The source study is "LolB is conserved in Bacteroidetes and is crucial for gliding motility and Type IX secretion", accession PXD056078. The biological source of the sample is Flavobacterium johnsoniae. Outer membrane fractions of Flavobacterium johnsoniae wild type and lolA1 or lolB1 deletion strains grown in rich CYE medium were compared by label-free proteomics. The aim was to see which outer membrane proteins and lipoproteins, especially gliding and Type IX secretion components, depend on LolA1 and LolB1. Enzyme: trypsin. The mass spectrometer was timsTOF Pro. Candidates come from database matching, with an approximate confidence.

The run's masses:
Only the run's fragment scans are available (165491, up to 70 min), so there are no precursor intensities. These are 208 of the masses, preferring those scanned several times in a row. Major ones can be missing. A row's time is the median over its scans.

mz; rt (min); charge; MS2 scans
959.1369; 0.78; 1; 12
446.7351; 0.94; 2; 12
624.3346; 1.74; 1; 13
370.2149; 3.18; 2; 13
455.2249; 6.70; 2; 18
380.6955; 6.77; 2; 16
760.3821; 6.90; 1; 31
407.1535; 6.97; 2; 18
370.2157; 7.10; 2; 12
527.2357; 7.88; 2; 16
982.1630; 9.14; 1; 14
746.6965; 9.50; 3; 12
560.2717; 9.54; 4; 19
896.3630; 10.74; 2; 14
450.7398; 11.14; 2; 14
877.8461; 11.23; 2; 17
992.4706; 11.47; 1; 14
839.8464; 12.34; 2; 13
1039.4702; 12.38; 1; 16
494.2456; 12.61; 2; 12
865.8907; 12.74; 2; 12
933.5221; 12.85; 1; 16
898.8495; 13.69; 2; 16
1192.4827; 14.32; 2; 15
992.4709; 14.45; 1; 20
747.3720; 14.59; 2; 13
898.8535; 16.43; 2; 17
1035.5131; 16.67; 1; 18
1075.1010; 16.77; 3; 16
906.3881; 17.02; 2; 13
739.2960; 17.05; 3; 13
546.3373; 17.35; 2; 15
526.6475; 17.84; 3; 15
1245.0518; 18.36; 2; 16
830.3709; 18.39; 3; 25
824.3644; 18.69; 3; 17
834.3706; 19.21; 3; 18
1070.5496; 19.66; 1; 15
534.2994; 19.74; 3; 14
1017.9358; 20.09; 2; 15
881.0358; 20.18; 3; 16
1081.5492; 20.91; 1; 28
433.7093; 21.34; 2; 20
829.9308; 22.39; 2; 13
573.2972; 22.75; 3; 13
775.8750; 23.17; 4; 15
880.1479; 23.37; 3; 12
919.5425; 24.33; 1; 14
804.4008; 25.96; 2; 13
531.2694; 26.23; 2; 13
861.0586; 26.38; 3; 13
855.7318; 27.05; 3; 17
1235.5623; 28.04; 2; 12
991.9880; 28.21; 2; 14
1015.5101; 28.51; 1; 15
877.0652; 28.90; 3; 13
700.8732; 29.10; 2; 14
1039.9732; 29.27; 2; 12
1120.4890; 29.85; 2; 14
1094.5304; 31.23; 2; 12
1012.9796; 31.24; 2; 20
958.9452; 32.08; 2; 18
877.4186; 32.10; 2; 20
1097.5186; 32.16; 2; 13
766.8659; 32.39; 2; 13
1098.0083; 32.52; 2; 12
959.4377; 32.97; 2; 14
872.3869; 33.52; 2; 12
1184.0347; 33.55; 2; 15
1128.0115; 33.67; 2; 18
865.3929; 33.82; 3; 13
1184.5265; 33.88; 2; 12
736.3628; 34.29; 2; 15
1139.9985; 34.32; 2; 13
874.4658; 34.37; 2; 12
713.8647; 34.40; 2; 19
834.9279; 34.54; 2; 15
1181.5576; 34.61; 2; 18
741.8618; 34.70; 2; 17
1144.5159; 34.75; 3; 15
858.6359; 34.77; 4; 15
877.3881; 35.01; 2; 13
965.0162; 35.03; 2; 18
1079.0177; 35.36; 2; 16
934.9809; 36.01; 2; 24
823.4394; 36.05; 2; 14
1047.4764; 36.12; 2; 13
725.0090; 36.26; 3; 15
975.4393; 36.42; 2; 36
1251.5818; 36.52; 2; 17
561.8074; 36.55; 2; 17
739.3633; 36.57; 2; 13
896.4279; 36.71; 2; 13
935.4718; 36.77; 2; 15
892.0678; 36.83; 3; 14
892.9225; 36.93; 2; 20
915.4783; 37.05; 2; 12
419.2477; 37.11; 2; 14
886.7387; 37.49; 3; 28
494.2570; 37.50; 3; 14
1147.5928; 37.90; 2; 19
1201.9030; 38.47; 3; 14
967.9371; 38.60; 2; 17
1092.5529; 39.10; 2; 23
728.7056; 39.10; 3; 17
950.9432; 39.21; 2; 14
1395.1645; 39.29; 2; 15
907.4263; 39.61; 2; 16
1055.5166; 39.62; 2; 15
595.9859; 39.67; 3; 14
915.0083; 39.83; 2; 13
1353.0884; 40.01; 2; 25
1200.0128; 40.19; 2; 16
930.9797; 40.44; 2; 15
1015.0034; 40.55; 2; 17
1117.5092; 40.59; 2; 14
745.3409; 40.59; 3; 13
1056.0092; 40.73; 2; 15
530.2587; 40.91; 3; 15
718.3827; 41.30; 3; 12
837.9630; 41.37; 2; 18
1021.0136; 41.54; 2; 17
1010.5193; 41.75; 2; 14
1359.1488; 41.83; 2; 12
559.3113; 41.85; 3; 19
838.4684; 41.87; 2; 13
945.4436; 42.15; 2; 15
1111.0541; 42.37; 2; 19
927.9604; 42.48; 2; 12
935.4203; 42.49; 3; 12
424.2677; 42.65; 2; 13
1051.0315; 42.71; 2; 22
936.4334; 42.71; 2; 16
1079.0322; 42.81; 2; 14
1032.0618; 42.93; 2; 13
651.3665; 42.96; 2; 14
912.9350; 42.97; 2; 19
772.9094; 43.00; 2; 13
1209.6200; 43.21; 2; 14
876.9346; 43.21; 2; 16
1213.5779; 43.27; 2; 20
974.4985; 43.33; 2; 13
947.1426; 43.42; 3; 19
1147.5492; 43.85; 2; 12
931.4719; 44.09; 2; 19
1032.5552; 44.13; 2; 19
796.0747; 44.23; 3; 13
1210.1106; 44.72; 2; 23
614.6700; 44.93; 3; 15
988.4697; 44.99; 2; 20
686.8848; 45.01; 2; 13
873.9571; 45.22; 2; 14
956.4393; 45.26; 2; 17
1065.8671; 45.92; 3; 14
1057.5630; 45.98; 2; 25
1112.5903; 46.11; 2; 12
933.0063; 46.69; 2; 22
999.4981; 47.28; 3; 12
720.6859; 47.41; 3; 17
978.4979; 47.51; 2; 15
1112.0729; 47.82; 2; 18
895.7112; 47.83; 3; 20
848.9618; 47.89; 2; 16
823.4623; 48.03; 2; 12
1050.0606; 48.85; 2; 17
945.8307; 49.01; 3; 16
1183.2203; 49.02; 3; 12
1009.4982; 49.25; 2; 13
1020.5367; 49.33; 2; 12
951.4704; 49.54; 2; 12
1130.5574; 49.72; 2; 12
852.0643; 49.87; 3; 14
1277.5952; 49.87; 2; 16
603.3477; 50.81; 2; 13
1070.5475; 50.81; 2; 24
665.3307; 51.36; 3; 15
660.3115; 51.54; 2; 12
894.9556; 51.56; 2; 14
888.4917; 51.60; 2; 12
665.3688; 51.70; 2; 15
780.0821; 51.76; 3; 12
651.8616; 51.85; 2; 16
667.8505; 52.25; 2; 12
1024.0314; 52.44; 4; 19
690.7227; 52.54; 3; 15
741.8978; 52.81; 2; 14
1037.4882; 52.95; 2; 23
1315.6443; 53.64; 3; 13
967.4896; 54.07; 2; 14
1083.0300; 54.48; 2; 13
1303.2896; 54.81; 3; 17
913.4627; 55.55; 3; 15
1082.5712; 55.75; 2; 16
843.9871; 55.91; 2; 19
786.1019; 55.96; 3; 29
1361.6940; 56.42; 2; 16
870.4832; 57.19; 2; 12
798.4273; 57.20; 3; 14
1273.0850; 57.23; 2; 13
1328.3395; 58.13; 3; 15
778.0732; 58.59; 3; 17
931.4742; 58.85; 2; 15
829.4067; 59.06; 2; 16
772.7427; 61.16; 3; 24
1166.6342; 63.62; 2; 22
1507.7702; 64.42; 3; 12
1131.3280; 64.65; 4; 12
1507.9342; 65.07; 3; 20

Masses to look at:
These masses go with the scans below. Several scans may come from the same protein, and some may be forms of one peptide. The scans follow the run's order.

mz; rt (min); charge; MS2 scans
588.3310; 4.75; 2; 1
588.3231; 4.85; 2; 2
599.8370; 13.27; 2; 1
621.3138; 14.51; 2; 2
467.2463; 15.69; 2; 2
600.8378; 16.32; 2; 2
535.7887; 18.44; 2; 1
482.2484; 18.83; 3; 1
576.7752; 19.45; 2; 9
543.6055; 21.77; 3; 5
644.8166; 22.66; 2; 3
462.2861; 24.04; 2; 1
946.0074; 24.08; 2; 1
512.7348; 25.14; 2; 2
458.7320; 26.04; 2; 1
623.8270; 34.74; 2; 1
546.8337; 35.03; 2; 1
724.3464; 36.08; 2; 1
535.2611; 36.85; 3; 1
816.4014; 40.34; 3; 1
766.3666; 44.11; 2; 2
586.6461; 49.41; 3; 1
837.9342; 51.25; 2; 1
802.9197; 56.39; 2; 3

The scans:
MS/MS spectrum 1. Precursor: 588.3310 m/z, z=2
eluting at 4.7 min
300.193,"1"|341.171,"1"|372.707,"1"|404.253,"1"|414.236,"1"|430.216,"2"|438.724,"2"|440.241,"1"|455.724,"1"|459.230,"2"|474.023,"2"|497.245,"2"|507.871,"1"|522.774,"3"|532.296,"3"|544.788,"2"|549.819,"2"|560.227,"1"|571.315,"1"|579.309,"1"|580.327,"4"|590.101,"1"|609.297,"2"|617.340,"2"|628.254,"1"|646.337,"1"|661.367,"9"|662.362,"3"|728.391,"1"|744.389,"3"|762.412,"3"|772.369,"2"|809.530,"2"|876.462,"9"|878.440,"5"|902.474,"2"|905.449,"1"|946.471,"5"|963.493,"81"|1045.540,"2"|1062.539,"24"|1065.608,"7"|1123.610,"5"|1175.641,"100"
Matched peaks: 661.367 y5, 762.412 y6, 876.462 y7, 438.724 y7^2, 963.493 y8, 1062.539 y9, 300.193 b3, 414.236 b4, 772.369 b7, 744.389 y6-H2O, 372.707 y6-H2O^2, 430.216 y7-NH3^2, 946.471 y8-NH3, 1045.540 y9-NH3, 522.774 y9-H2O^2, 579.309 precursor-H2O^2, 1175.641 precursor
Leading candidate: LVSNTEQTKR (fairly high, 90%)
From: 3,4-dihydroxy-2-butanone 4-phosphate synthase (ribB, A5FI32)

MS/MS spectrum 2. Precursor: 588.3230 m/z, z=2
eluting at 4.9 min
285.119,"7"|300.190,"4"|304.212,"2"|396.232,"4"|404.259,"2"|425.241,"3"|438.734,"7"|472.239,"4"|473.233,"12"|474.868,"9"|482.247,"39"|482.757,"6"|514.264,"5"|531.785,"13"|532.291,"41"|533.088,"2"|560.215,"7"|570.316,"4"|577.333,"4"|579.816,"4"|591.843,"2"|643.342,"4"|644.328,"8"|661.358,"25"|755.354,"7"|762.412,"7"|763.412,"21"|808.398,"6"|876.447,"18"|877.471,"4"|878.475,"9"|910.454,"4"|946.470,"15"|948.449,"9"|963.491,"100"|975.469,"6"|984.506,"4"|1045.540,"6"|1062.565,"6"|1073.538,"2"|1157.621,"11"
The same precursor as scan 1 and at about the same time. The peaks in common include that scan's b3, y5, y6, y7, y7^2 and y8.
Matched peaks: 404.259 y3, 661.358 y5, 762.412 y6, 876.447 y7, 438.734 y7^2, 963.491 y8, 482.247 y8^2, 1062.565 y9, 531.785 y9^2, 300.190 b3, 644.328 b6, 643.342 y5-H2O, 946.470 y8-NH3, 473.233 y8-H2O^2, 1045.540 y9-NH3, 396.232 b4-H2O, 755.354 b7-NH3, 984.506 b9-NH3, 579.816 precursor-NH3^2
Leading candidate: LVSNTEQTKR (high, 99%)
From: 3,4-dihydroxy-2-butanone 4-phosphate synthase (ribB, A5FI32)

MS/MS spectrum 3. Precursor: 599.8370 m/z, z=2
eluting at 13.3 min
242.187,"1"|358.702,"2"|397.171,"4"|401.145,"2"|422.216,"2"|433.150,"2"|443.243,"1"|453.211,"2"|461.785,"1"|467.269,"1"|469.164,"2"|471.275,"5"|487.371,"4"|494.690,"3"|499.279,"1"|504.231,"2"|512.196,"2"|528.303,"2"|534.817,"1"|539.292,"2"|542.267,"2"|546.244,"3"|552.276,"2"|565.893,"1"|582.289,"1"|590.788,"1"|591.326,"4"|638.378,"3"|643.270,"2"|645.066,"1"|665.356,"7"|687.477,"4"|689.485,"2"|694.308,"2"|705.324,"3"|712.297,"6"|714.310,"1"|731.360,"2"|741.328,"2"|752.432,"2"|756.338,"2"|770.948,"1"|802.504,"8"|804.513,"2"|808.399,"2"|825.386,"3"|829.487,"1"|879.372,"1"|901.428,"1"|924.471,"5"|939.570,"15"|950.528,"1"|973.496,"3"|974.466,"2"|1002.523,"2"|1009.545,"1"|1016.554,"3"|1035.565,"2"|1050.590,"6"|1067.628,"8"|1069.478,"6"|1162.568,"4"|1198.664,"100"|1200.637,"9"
Matched peaks: 487.371 y4, 687.477 y6, 802.504 y7, 939.570 y8, 1067.628 y9, 397.171 b3, 512.196 b4, 712.297 b6, 825.386 b7, 924.471 b8, 1050.590 y9-NH3, 694.308 b6-H2O, 591.326 precursor-NH3^2, 1198.664 precursor, 453.211 HDSL internal
Leading candidate: MQHDSLIVKK (high, 99%)
From: 3,4-dihydroxy-2-butanone 4-phosphate synthase (ribB, A5FI32)

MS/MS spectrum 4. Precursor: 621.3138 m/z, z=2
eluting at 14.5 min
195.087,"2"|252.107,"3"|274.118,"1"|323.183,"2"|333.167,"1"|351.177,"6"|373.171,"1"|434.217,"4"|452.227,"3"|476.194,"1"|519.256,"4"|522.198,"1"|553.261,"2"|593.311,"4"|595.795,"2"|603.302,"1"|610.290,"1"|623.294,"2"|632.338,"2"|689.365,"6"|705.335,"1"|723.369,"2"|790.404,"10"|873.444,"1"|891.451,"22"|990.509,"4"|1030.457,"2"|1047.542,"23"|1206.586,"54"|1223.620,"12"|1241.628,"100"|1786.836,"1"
Matched peaks: 519.256 y5, 632.338 y6, 689.365 y7, 790.404 y8, 891.451 y9, 990.509 y10, 1047.542 y11, 195.087 b2, 252.107 b3, 351.177 b4, 452.227 b5, 610.290 b7, 723.369 b8, 873.444 y9-H2O, 333.167 b4-H2O, 434.217 b5-H2O, 323.183 a4, 1241.628 precursor
Leading candidate: GHGVTTGISAADR (high, 99%)
From: 3,4-dihydroxy-2-butanone 4-phosphate synthase (ribB, A5FI32)

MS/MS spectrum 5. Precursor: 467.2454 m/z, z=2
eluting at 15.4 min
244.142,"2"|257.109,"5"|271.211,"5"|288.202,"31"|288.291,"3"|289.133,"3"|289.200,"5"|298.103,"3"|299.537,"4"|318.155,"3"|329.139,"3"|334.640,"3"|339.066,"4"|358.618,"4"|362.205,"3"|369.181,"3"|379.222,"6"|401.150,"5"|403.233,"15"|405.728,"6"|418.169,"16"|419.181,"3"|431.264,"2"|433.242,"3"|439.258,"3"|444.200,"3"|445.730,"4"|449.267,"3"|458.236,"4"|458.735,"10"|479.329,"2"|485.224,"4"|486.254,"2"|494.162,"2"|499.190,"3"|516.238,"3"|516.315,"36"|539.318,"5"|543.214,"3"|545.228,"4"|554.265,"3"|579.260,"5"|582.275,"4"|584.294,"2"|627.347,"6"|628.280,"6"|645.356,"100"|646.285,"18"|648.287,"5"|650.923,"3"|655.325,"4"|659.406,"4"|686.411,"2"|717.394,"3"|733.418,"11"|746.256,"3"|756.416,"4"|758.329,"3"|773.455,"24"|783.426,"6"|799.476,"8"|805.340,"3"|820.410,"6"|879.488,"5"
Matched peaks: 288.202 y2, 403.233 y3, 516.315 y4, 645.356 y5, 773.455 y6, 289.133 b2, 418.169 b3, 646.285 b5, 627.347 y5-H2O, 756.416 y6-NH3, 401.150 b3-NH3, 628.280 b5-H2O, 458.236 precursor-H2O^2, 458.735 precursor-NH3^2, 486.254 KELD internal
Leading candidate: C(+57.02)KELDLR (high, 99%)
From: 3,4-dihydroxy-2-butanone 4-phosphate synthase (ribB, A5FI32)

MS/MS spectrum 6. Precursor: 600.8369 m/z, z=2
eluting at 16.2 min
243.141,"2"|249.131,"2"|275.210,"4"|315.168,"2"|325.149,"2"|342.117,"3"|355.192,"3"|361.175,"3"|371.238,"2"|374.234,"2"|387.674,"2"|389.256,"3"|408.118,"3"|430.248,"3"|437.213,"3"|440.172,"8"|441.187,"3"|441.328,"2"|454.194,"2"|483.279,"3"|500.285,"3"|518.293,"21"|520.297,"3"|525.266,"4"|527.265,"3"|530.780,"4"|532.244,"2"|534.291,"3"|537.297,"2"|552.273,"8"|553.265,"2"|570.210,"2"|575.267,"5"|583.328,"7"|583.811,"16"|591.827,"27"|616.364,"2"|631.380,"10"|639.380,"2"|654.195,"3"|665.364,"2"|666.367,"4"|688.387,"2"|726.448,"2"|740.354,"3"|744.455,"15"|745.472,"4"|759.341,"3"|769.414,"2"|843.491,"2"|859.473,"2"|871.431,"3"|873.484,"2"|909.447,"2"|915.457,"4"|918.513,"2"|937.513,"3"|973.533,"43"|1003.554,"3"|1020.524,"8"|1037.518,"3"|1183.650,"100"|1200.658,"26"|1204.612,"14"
Matched peaks: 275.210 y2, 389.256 y3, 518.293 y4, 631.380 y5, 744.455 y6, 859.473 y7, 430.248 y7^2, 973.533 y9, 371.238 y3-H2O, 500.285 y4-H2O, 726.448 y6-H2O, 325.149 b4-NH3, 440.172 b5-NH3, 552.273 b6-H2O, 553.265 b6-NH3, 665.364 b7-H2O, 909.447 b9-NH3, 1037.518 b10-NH3, 591.827 precursor-H2O^2, 1200.658 precursor
Leading candidate: QVGGDIIENKK (high, 99%)
From: Geranylgeranyl diphosphate synthase, type II (SAMN05444388_101687, A0A1M5H3G1)

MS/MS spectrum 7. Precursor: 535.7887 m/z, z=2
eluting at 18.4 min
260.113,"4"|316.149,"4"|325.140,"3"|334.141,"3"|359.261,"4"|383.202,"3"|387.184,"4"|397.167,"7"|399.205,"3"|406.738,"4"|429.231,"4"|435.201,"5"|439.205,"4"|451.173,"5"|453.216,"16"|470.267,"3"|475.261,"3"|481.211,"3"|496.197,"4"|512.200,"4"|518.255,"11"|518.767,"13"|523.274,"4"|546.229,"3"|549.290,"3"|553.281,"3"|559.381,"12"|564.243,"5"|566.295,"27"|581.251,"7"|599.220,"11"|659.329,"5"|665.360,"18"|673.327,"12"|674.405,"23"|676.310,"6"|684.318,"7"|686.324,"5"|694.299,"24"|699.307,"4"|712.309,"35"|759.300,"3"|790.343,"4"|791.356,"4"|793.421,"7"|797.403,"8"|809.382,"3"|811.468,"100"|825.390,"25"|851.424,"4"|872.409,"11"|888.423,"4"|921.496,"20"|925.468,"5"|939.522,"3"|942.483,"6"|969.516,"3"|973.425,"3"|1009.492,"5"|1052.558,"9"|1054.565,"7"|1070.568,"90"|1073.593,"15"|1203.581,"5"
Against scan 3, the neutral mass is about 128.10 Da lighter. Recurring here: that scan's b3, b4, b6 and b7. Moved by the same mass: scan 3's y6 to 559.381 (y5 here), y7 to 674.405 (y6 here), y8 to 811.468 (y7 here), y9 to 939.522 (y8 here).
Matched peaks: 359.261 y3, 559.381 y5, 674.405 y6, 811.468 y7, 939.522 y8, 470.267 y8^2, 397.167 b3, 512.200 b4, 599.220 b5, 712.309 b6, 825.390 b7, 694.299 b6-H2O, 684.318 a6, 1070.568 precursor, 316.149 DSL internal, 429.231 DSLI internal
Leading candidate: MQHDSLIVK (high, 99%)
From: 3,4-dihydroxy-2-butanone 4-phosphate synthase (ribB, A5FI32)

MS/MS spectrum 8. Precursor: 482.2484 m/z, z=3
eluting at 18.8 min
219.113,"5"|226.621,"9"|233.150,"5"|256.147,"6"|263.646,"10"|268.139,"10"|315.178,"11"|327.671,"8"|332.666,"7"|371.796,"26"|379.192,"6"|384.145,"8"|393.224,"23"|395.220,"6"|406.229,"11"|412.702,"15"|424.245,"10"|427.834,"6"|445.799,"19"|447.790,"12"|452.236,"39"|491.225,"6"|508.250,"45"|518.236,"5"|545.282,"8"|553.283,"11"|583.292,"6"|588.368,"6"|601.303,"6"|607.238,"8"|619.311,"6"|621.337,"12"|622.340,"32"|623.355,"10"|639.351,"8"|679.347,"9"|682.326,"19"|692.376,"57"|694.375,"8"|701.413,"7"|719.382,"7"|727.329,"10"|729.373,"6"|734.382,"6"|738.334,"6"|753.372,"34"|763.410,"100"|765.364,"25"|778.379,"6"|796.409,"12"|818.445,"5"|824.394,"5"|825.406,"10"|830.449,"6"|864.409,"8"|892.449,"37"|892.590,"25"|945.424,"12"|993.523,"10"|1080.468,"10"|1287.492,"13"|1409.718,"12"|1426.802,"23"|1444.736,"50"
Matched peaks: 393.224 y3, 508.250 y4, 621.337 y5, 692.376 y6, 763.410 y7, 892.449 y8, 315.178 b3, 452.236 b4, 226.621 b4^2, 553.283 b5, 682.326 b6, 753.372 b7, 824.394 b8, 412.702 b8^2, 491.225 y4-NH3, 268.139 b5-H2O^2, 332.666 b6-H2O^2, 796.409 a8, 1444.736 precursor, 219.113 FA internal
Leading candidate: RTGHTEAAIDFAR (high, 99%)
From: 3,4-dihydroxy-2-butanone 4-phosphate synthase (ribB, A5FI32)

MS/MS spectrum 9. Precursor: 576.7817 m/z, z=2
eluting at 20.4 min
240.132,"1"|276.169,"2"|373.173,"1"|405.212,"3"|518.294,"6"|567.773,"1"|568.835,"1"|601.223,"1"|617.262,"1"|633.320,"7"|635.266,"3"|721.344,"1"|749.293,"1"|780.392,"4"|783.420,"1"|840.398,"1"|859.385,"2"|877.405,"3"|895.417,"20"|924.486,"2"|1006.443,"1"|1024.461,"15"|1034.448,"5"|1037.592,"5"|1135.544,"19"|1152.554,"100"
Matched peaks: 276.169 y2, 405.212 y3, 518.294 y4, 633.320 y5, 780.392 y6, 895.417 y7, 1024.461 y8, 373.173 b3, 635.266 b5, 877.405 b7, 1006.443 y8-H2O, 240.132 b2-H2O, 617.262 b5-H2O, 859.385 b7-H2O, 567.773 precursor-H2O^2, 1152.554 precursor
Leading candidate: KEDFDIETR (high, 99%)
From: 3,4-dihydroxy-2-butanone 4-phosphate synthase (ribB, A5FI32)

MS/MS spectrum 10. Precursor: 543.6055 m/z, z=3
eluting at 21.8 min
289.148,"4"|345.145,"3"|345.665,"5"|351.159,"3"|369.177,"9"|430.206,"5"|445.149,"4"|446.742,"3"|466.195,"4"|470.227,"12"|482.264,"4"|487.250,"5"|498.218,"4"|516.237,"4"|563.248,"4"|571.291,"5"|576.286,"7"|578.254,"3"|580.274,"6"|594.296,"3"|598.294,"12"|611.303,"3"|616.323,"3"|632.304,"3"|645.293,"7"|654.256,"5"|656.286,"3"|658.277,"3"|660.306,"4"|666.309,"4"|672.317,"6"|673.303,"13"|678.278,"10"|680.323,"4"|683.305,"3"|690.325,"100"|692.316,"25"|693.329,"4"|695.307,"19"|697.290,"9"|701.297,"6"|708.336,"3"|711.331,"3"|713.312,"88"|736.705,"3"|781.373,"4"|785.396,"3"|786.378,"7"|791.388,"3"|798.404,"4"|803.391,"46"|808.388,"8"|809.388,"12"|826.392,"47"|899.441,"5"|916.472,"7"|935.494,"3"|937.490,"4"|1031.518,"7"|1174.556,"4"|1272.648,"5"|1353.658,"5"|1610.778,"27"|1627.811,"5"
Matched peaks: none
Leading candidate: none found

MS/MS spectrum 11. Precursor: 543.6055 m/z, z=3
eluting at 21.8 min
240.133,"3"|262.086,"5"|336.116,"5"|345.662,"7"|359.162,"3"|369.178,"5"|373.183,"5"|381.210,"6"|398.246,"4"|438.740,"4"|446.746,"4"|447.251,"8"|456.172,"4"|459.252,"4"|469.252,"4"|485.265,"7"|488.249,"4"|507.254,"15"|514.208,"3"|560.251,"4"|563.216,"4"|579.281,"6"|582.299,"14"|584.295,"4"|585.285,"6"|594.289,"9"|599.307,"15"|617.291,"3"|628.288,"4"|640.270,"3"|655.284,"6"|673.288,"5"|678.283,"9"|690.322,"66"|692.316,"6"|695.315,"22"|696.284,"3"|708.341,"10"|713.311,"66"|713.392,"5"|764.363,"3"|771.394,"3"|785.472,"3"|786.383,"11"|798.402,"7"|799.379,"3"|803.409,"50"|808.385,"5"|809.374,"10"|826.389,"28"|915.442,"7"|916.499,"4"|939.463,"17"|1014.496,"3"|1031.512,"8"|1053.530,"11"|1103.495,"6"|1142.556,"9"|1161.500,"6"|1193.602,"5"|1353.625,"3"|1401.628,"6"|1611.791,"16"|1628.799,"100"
Matched peaks: none
Leading candidate: unassigned

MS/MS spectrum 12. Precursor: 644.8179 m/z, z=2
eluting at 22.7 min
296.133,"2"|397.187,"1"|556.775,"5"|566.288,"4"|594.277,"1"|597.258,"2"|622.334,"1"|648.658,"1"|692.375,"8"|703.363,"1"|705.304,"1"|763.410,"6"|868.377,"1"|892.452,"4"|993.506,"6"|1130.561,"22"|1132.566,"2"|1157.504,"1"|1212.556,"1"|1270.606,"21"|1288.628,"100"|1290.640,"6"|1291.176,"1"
Against scan 8, the neutral mass is about 156.10 Da lighter. Shared peaks include scan 8's y6, y7 and y8. Shifted by that mass: scan 8's b4 to 296.133 (b3 here), b5 to 397.187 (b4 here), b7 to 597.258 (b6 here).
Matched peaks: 692.375 y6, 763.410 y7, 892.452 y8, 993.506 y9, 1130.561 y10, 296.133 b3, 397.187 b4, 597.258 b6, 556.775 y10-H2O^2, 1288.628 precursor
Leading candidate: TGHTEAAIDFAR (fairly high, 90%)
From: 3,4-dihydroxy-2-butanone 4-phosphate synthase (ribB, A5FI32)

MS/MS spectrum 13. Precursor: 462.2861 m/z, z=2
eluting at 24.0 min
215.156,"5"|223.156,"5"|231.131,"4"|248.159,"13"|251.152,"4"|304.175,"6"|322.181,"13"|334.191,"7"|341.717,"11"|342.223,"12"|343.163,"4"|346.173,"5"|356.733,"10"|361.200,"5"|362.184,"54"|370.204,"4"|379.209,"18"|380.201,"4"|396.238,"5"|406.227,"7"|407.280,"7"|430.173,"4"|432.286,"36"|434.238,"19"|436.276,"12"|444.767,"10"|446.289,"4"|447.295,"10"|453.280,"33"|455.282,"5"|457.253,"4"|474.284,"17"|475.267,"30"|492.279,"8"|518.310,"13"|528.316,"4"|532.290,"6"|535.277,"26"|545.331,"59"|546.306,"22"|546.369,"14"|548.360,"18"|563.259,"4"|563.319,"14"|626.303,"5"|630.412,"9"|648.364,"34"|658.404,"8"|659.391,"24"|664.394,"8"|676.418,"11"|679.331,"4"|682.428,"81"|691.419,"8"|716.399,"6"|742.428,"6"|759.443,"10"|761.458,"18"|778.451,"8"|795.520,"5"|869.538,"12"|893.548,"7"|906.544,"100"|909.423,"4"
Matched peaks: 248.159 y2, 432.286 y4, 682.428 y6, 341.717 y6^2, 795.520 y7, 379.209 b3, 563.319 b5, 676.418 b6, 231.131 y2-NH3, 361.200 b3-H2O, 362.184 b3-NH3, 474.284 b4-H2O, 475.267 b4-NH3, 546.306 b5-NH3, 658.404 b6-H2O, 659.391 b6-NH3, 759.443 b7-H2O, 453.280 precursor-H2O^2, 223.156 IH-CO internal, 251.152 IH internal
Leading candidate: QIHIALTK (high, 99%)
From: 3,4-dihydroxy-2-butanone 4-phosphate synthase (ribB, A5FI32)

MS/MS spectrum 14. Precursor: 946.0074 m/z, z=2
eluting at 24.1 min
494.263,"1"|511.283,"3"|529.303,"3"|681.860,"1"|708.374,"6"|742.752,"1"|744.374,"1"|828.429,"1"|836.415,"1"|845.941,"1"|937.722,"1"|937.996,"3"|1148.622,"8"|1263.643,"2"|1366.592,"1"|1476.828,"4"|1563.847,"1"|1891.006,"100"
Matched peaks: 708.374 y6, 1148.622 y10, 1263.643 y11, 681.860 y12^2, 845.941 y15^2, 529.303 b5, 511.283 b5-H2O, 1891.006 precursor
Leading candidate: TVQSLVDPNTKPHDLAR (fairly high, 90%)
From: 3,4-dihydroxy-2-butanone 4-phosphate synthase (ribB, A5FI32)

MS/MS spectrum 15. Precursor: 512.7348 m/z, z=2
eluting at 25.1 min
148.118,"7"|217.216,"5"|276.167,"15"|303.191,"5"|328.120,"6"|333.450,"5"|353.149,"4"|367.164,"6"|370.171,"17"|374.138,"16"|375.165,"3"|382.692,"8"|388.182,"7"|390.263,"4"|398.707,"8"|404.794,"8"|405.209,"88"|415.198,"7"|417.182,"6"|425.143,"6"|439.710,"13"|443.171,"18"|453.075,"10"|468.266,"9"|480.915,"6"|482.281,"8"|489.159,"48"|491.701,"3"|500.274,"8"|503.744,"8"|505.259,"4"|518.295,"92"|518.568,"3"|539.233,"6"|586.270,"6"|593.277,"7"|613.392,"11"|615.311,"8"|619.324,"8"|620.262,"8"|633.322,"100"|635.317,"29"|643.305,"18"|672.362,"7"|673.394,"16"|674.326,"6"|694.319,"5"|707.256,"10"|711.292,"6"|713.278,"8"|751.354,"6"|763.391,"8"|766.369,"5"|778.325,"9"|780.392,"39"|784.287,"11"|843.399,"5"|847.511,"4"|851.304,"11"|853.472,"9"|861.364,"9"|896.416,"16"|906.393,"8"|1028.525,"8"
Against scan 9, this peptide measures about 128.09 Da lighter. The peaks in common include scan 9's y2, y3, y4, y5 and y6.
Matched peaks: 276.167 y2, 405.209 y3, 518.295 y4, 633.322 y5, 780.392 y6, 620.262 b5, 388.182 y3-NH3, 615.311 y5-H2O, 374.138 b3-H2O, 489.159 b4-H2O
Leading candidate: EDFDIETR (high, 99%)
From: 3,4-dihydroxy-2-butanone 4-phosphate synthase (ribB, A5FI32)

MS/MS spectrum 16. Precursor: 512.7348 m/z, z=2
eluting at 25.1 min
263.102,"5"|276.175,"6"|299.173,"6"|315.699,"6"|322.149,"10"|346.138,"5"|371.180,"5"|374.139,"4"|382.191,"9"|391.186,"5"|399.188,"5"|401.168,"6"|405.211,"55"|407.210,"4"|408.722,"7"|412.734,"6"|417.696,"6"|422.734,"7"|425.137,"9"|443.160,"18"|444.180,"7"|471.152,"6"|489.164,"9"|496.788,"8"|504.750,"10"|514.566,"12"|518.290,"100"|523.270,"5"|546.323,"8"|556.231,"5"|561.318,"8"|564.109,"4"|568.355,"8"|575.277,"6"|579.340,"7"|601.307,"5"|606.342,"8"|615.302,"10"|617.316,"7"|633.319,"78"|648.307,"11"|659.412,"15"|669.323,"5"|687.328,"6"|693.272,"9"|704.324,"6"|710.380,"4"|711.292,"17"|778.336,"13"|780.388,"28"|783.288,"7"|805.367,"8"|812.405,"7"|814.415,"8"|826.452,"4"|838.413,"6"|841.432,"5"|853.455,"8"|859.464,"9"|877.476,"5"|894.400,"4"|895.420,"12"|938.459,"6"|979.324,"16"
The same precursor as scan 15 and at about the same time. The peaks in common include that scan's y3, y4, y5 and y6.
Matched peaks: 405.211 y3, 518.290 y4, 633.319 y5, 780.388 y6, 895.420 y7, 615.302 y5-H2O, 382.191 y6-NH3^2, 374.139 b3-H2O, 489.164 b4-H2O, 263.102 DF internal
Leading candidate: EDFDIETR (high, 99%)
From: 3,4-dihydroxy-2-butanone 4-phosphate synthase (ribB, A5FI32)

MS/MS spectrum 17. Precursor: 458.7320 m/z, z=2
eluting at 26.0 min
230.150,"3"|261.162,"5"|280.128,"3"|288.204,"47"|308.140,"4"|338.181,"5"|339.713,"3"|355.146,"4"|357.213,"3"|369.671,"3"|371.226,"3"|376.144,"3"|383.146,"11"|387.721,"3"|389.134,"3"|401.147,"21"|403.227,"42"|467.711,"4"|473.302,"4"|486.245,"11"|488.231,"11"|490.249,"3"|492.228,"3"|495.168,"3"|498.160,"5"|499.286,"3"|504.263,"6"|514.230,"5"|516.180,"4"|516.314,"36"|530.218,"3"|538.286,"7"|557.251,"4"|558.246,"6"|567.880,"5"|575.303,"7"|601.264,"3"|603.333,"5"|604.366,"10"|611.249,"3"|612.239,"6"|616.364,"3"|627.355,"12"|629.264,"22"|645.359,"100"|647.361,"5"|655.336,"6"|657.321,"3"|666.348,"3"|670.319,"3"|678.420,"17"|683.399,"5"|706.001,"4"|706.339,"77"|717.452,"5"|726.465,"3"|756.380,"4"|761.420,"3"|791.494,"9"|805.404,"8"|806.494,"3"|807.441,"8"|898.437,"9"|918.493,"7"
Compared with scan 5, the neutral mass is about 17.03 Da lighter. The peaks in common include scan 5's y2, y3, y4 and y5. Shifted by that mass: scan 5's b3 to 401.147, b5 to 629.264.
Matched peaks: 288.204 y2, 403.227 y3, 516.314 y4, 645.359 y5, 401.147 b3, 514.230 b4, 629.264 b5, 499.286 y4-NH3, 627.355 y5-H2O, 383.146 b3-H2O, 611.249 b5-H2O, 612.239 b5-NH3, 601.264 a5, 371.226 KEL internal
Leading candidate: C(+39.99)KELDLR (low, 55%); alternatively none of these (low, 45%)
From: 3,4-dihydroxy-2-butanone 4-phosphate synthase (ribB, A5FI32), if the peptide is right

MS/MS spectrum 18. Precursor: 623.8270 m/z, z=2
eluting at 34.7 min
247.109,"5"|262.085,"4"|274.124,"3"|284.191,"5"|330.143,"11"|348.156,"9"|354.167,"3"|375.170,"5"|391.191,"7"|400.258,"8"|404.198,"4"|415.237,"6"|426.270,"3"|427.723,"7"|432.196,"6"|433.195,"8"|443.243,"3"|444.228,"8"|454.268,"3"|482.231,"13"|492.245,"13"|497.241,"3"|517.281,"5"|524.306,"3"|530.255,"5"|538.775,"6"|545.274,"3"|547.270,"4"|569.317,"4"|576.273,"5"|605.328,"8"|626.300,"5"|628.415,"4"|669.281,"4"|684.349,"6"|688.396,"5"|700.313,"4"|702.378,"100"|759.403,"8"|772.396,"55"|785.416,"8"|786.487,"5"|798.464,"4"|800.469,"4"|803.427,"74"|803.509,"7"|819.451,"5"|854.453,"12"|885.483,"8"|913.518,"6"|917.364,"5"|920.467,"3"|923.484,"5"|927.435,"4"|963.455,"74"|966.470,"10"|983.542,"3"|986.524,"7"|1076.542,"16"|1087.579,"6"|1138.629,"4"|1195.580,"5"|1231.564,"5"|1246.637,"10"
Matched peaks: 391.191 y3, 492.245 y4, 605.328 y5, 702.378 y6, 803.427 y7, 963.455 y8, 482.231 y8^2, 1076.542 y9, 538.775 y9^2, 444.228 b4, 545.274 b5, 785.416 y7-H2O, 530.255 y9-NH3^2, 517.281 a5, 262.085 C(+57.02)T internal, 274.124 IC(+57.02) internal, 375.170 IC(+57.02)T internal
Leading candidate: GLIC(+57.02)TPLTESR (high, 99%)
From: 3,4-dihydroxy-2-butanone 4-phosphate synthase (ribB, A5FI32)

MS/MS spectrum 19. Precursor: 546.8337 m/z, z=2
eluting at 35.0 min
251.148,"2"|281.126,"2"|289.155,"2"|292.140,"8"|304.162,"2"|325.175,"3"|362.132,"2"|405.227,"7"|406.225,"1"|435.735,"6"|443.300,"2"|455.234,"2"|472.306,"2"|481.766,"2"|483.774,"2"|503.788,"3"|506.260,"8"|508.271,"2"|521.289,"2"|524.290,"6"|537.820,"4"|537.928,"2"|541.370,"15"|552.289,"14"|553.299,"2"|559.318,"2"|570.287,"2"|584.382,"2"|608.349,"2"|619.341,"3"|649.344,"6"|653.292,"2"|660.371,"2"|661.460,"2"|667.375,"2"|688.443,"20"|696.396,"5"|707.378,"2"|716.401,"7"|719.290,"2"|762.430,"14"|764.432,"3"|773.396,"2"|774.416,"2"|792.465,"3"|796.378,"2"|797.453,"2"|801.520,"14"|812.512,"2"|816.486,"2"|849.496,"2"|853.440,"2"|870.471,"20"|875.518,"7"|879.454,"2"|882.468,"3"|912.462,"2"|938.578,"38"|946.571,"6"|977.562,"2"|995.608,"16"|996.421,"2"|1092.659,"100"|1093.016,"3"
Matched peaks: 541.370 y5, 688.443 y6, 801.520 y7, 938.578 y8, 995.608 y9, 292.140 b3, 405.227 b4, 552.289 b5, 649.344 b6, 325.175 b6^2, 762.430 b7, 875.518 b8, 537.820 precursor-H2O^2, 1092.659 precursor, 251.148 HI internal
Leading candidate: PGHIFPLIAK (high, 99%)
From: 3,4-dihydroxy-2-butanone 4-phosphate synthase (ribB, A5FI32)

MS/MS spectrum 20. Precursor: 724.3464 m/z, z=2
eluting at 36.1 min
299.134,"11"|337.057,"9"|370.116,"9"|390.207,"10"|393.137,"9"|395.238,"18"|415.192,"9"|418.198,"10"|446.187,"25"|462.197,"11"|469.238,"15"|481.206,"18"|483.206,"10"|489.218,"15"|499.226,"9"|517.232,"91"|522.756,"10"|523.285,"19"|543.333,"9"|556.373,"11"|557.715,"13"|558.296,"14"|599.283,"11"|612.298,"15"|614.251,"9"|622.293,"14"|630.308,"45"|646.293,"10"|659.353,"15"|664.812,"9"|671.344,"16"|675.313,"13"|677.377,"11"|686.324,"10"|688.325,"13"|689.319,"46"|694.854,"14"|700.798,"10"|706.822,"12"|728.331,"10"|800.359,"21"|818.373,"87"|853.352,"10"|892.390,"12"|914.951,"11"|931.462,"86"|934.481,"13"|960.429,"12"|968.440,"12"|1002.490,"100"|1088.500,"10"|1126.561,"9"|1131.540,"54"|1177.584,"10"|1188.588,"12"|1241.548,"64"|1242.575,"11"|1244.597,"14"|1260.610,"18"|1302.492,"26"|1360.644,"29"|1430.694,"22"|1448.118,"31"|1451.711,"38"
Matched peaks: 558.296 y4, 689.319 y5, 818.373 y6, 931.462 y7, 1002.490 y8, 1131.540 y9, 1360.644 y11, 446.187 b4, 517.232 b5, 630.308 b6, 800.359 y6-H2O, 1242.575 y10-NH3, 299.134 b3-H2O, 612.298 b6-H2O
Leading candidate: STQEAIEMYTFK (high, 99%)
From: Geranylgeranyl diphosphate synthase, type II (SAMN05444388_101687, A0A1M5H3G1)

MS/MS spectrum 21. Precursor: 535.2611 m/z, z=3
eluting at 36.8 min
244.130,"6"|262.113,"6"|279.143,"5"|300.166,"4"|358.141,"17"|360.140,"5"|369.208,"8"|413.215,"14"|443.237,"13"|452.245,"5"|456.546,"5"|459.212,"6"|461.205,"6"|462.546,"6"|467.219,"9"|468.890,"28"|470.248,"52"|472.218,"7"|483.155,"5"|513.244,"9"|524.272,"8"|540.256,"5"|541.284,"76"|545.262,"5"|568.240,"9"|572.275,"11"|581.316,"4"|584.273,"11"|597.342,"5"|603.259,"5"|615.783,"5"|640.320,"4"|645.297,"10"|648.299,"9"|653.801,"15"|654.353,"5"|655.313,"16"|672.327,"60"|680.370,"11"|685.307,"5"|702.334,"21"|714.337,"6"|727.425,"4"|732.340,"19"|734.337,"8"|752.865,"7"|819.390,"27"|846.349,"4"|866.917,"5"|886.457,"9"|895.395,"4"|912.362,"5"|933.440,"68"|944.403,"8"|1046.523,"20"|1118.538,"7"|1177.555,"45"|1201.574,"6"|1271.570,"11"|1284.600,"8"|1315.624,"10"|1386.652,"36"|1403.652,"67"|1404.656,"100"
Matched peaks: 470.248 y4, 541.284 y5, 672.327 y6, 819.390 y7, 933.440 y8, 467.219 y8^2, 1046.523 y9, 1177.555 y10, 653.801 y11^2, 1403.652 y12, 702.334 y12^2, 752.865 y13^2, 452.245 y4-H2O, 645.297 y11-NH3^2, 1386.652 y12-NH3, 540.256 b5-H2O, 358.141 PEM internal, 732.340 PEMINF internal, 1404.656 y12 M+1
Leading candidate: VTPEMINFMATHGR (high, 99%)
From: 3,4-dihydroxy-2-butanone 4-phosphate synthase (ribB, A5FI32)

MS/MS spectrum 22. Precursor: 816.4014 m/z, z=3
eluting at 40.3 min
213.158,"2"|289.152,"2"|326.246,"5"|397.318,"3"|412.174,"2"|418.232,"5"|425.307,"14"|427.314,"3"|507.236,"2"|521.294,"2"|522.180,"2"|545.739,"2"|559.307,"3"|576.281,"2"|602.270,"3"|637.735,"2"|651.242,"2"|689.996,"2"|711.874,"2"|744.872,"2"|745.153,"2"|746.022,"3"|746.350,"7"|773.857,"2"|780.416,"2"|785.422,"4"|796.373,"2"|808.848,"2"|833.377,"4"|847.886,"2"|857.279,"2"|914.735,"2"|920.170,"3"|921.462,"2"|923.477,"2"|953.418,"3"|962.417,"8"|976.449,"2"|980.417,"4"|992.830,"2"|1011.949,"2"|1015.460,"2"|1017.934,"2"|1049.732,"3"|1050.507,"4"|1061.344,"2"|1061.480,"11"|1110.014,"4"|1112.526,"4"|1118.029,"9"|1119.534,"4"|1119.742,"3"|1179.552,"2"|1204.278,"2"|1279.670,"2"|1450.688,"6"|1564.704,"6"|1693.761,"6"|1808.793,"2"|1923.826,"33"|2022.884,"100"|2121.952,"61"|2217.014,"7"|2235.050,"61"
Matched peaks: 418.232 y4, 921.462 y9, 1050.507 y10, 1564.704 y14, 1693.761 y15, 1808.793 y16, 1923.826 y17, 962.417 y17^2, 2022.884 y18, 1011.949 y18^2, 2121.952 y19, 1061.480 y19^2, 2235.050 y20, 1118.029 y20^2, 213.158 b2, 326.246 b3, 425.307 b4, 773.857 y14-H2O^2, 953.418 y17-H2O^2, 2217.014 y20-H2O, 397.318 a4
Leading candidate: VIIVVDDEDRENEGDFLAAAEK (fairly high, 90%)
From: 3,4-dihydroxy-2-butanone 4-phosphate synthase (ribB, A5FI32)

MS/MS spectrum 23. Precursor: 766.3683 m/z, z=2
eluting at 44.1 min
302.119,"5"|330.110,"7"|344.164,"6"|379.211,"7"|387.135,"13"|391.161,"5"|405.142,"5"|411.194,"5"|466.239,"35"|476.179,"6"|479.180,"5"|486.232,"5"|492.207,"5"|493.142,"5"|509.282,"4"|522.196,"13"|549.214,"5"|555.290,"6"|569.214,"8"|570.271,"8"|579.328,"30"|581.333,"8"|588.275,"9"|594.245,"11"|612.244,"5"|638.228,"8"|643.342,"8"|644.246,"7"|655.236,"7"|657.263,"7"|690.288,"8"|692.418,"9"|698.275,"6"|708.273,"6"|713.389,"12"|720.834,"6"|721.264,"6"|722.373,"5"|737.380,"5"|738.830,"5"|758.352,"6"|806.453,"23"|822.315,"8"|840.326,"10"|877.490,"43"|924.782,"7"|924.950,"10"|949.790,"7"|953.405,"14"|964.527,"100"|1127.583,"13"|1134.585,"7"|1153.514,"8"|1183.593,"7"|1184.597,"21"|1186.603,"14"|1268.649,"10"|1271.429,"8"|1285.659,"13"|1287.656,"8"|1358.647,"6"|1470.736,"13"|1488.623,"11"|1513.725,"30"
Matched peaks: 379.211 y3, 466.239 y4, 579.328 y5, 692.418 y6, 806.453 y7, 877.490 y8, 964.527 y9, 1127.583 y10, 1184.597 y11, 1285.659 y12, 643.342 y12^2, 555.290 y10-H2O^2, 1268.649 y12-NH3, 330.110 b3-NH3, 387.135 b4-NH3, 549.214 b5-H2O, 708.273 b7-NH3, 822.315 b8-NH3
Leading candidate: NMTGYSANLISGFR picked at isotope +1 (fairly high, 90%)
From: SusC-like TonB-dependent receptor (Fjoh_0403, A5FMY7)

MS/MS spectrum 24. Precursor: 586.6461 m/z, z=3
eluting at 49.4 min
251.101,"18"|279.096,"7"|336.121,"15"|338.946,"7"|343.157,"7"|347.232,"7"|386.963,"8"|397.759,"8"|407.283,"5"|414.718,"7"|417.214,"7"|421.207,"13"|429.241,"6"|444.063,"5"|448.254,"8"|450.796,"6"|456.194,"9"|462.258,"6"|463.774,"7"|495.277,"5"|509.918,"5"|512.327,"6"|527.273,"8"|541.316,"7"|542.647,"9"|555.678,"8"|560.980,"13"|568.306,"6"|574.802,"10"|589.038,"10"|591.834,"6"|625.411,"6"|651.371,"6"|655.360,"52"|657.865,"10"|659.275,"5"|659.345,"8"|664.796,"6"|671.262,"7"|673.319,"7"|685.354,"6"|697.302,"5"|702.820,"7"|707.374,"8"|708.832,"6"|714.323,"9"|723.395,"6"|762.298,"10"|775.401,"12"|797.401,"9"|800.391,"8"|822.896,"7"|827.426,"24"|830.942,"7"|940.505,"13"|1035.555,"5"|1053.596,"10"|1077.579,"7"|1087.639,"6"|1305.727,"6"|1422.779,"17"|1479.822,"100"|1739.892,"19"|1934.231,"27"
Matched peaks: 347.232 y3, 462.258 y4, 827.426 y7, 940.505 y8, 1053.596 y9, 655.360 y12^2, 1422.779 y13, 1479.822 y14, 279.096 b2, 336.121 b3, 800.391 b8-H2O, 797.401 b15-H2O^2, 251.101 a2
Leading candidate: DYGIGAQILHDIDISK (high, 99%)
From: 3,4-dihydroxy-2-butanone 4-phosphate synthase (ribB, A5FI32)

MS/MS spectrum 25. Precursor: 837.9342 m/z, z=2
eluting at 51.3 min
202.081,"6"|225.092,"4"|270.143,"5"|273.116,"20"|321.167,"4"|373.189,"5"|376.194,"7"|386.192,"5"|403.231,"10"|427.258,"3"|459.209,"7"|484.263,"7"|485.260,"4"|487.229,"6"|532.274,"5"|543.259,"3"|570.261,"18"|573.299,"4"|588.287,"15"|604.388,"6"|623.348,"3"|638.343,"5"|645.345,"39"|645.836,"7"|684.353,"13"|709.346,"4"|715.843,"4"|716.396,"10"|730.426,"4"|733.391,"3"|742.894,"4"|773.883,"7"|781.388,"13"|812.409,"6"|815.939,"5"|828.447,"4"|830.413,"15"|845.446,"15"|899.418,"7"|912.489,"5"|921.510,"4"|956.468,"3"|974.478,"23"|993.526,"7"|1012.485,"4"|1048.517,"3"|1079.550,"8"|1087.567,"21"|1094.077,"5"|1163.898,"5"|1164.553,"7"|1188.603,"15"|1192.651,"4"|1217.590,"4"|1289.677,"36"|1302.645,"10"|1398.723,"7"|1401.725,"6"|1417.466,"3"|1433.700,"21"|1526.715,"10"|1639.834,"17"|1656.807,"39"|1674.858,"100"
Matched peaks: 403.231 y3, 532.274 y4, 645.345 y5, 716.396 y6, 845.446 y7, 974.478 y8, 1087.567 y9, 1188.603 y10, 1302.645 y11, 1433.700 y12, 781.388 y13^2, 373.189 b3, 487.229 b4, 588.287 b5, 830.413 b7, 956.468 y8-H2O, 570.261 b5-H2O, 812.409 b7-H2O, 1012.485 b9-H2O
Leading candidate: IQMNTIEEAIEDIR (fairly high, 90%)
From: 3,4-dihydroxy-2-butanone 4-phosphate synthase (ribB, A5FI32)

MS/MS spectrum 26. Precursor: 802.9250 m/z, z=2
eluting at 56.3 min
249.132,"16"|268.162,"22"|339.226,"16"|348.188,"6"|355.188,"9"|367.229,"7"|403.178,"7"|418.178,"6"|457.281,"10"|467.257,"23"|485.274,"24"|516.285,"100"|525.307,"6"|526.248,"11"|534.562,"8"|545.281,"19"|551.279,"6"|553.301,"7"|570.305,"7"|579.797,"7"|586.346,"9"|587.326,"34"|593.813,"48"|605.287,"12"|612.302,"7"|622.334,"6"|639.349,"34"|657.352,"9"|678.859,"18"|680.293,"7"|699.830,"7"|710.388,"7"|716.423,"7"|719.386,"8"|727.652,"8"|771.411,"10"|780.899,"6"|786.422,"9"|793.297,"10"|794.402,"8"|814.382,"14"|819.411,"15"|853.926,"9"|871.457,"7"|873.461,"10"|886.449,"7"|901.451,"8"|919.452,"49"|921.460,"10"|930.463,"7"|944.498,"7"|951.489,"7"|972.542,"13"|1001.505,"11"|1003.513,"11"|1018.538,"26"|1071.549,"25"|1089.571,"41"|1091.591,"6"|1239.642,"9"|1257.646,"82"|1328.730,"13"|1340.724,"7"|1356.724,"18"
Matched peaks: none
Leading candidate: unassigned

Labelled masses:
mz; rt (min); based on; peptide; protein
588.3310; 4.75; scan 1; LVSNTEQTKR; ribB
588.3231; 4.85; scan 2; LVSNTEQTKR; ribB
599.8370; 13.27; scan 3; MQHDSLIVKK; ribB
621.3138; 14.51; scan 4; GHGVTTGISAADR; ribB
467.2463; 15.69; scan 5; C(+57.02)KELDLR; ribB
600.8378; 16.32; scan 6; QVGGDIIENKK; Geranylgeranyl diphosphate synthase, type II (A0A1M5H3G1)
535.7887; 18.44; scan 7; MQHDSLIVK; ribB
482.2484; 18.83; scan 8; RTGHTEAAIDFAR; ribB
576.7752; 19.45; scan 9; KEDFDIETR; ribB
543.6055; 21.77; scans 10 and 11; unknown; -
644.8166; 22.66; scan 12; TGHTEAAIDFAR; ribB
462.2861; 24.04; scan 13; QIHIALTK; ribB
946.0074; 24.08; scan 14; TVQSLVDPNTKPHDLAR; ribB
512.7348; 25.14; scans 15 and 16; EDFDIETR; ribB
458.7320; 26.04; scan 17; C(+39.99)KELDLR (uncertain); ribB, if the peptide is right
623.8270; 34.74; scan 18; GLIC(+57.02)TPLTESR; ribB
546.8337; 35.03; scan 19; PGHIFPLIAK; ribB
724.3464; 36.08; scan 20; STQEAIEMYTFK; Geranylgeranyl diphosphate synthase, type II (A0A1M5H3G1)
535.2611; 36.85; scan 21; VTPEMINFMATHGR; ribB
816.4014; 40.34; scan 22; VIIVVDDEDRENEGDFLAAAEK; ribB
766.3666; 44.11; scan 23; NMTGYSANLISGFR picked at isotope +1; SusC-like TonB-dependent receptor (A5FMY7)
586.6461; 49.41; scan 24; DYGIGAQILHDIDISK; ribB
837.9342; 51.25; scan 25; IQMNTIEEAIEDIR; ribB
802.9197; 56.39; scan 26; unknown; -

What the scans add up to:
- Scans 1, 2, 3, 4, 5, 7, 8, 9, 12, 13, 14, 15, 16, 18, 19, 21, 22, 24 and 25: 17 peptides of 3,4-dihydroxy-2-butanone 4-phosphate synthase (ribB, A5FI32). These scans cover residues 5-18, 22-75, 97-109, 112-138, 145-157, 205-222, 238-245, 333-348 and 351-360 of its 376 residues. Scan 17 may belong here too.
- Scans 6 and 20: 2 peptides of Geranylgeranyl diphosphate synthase, type II (SAMN05444388_101687, A0A1M5H3G1). These scans cover residues 224-234 and 283-294 of its 324 residues.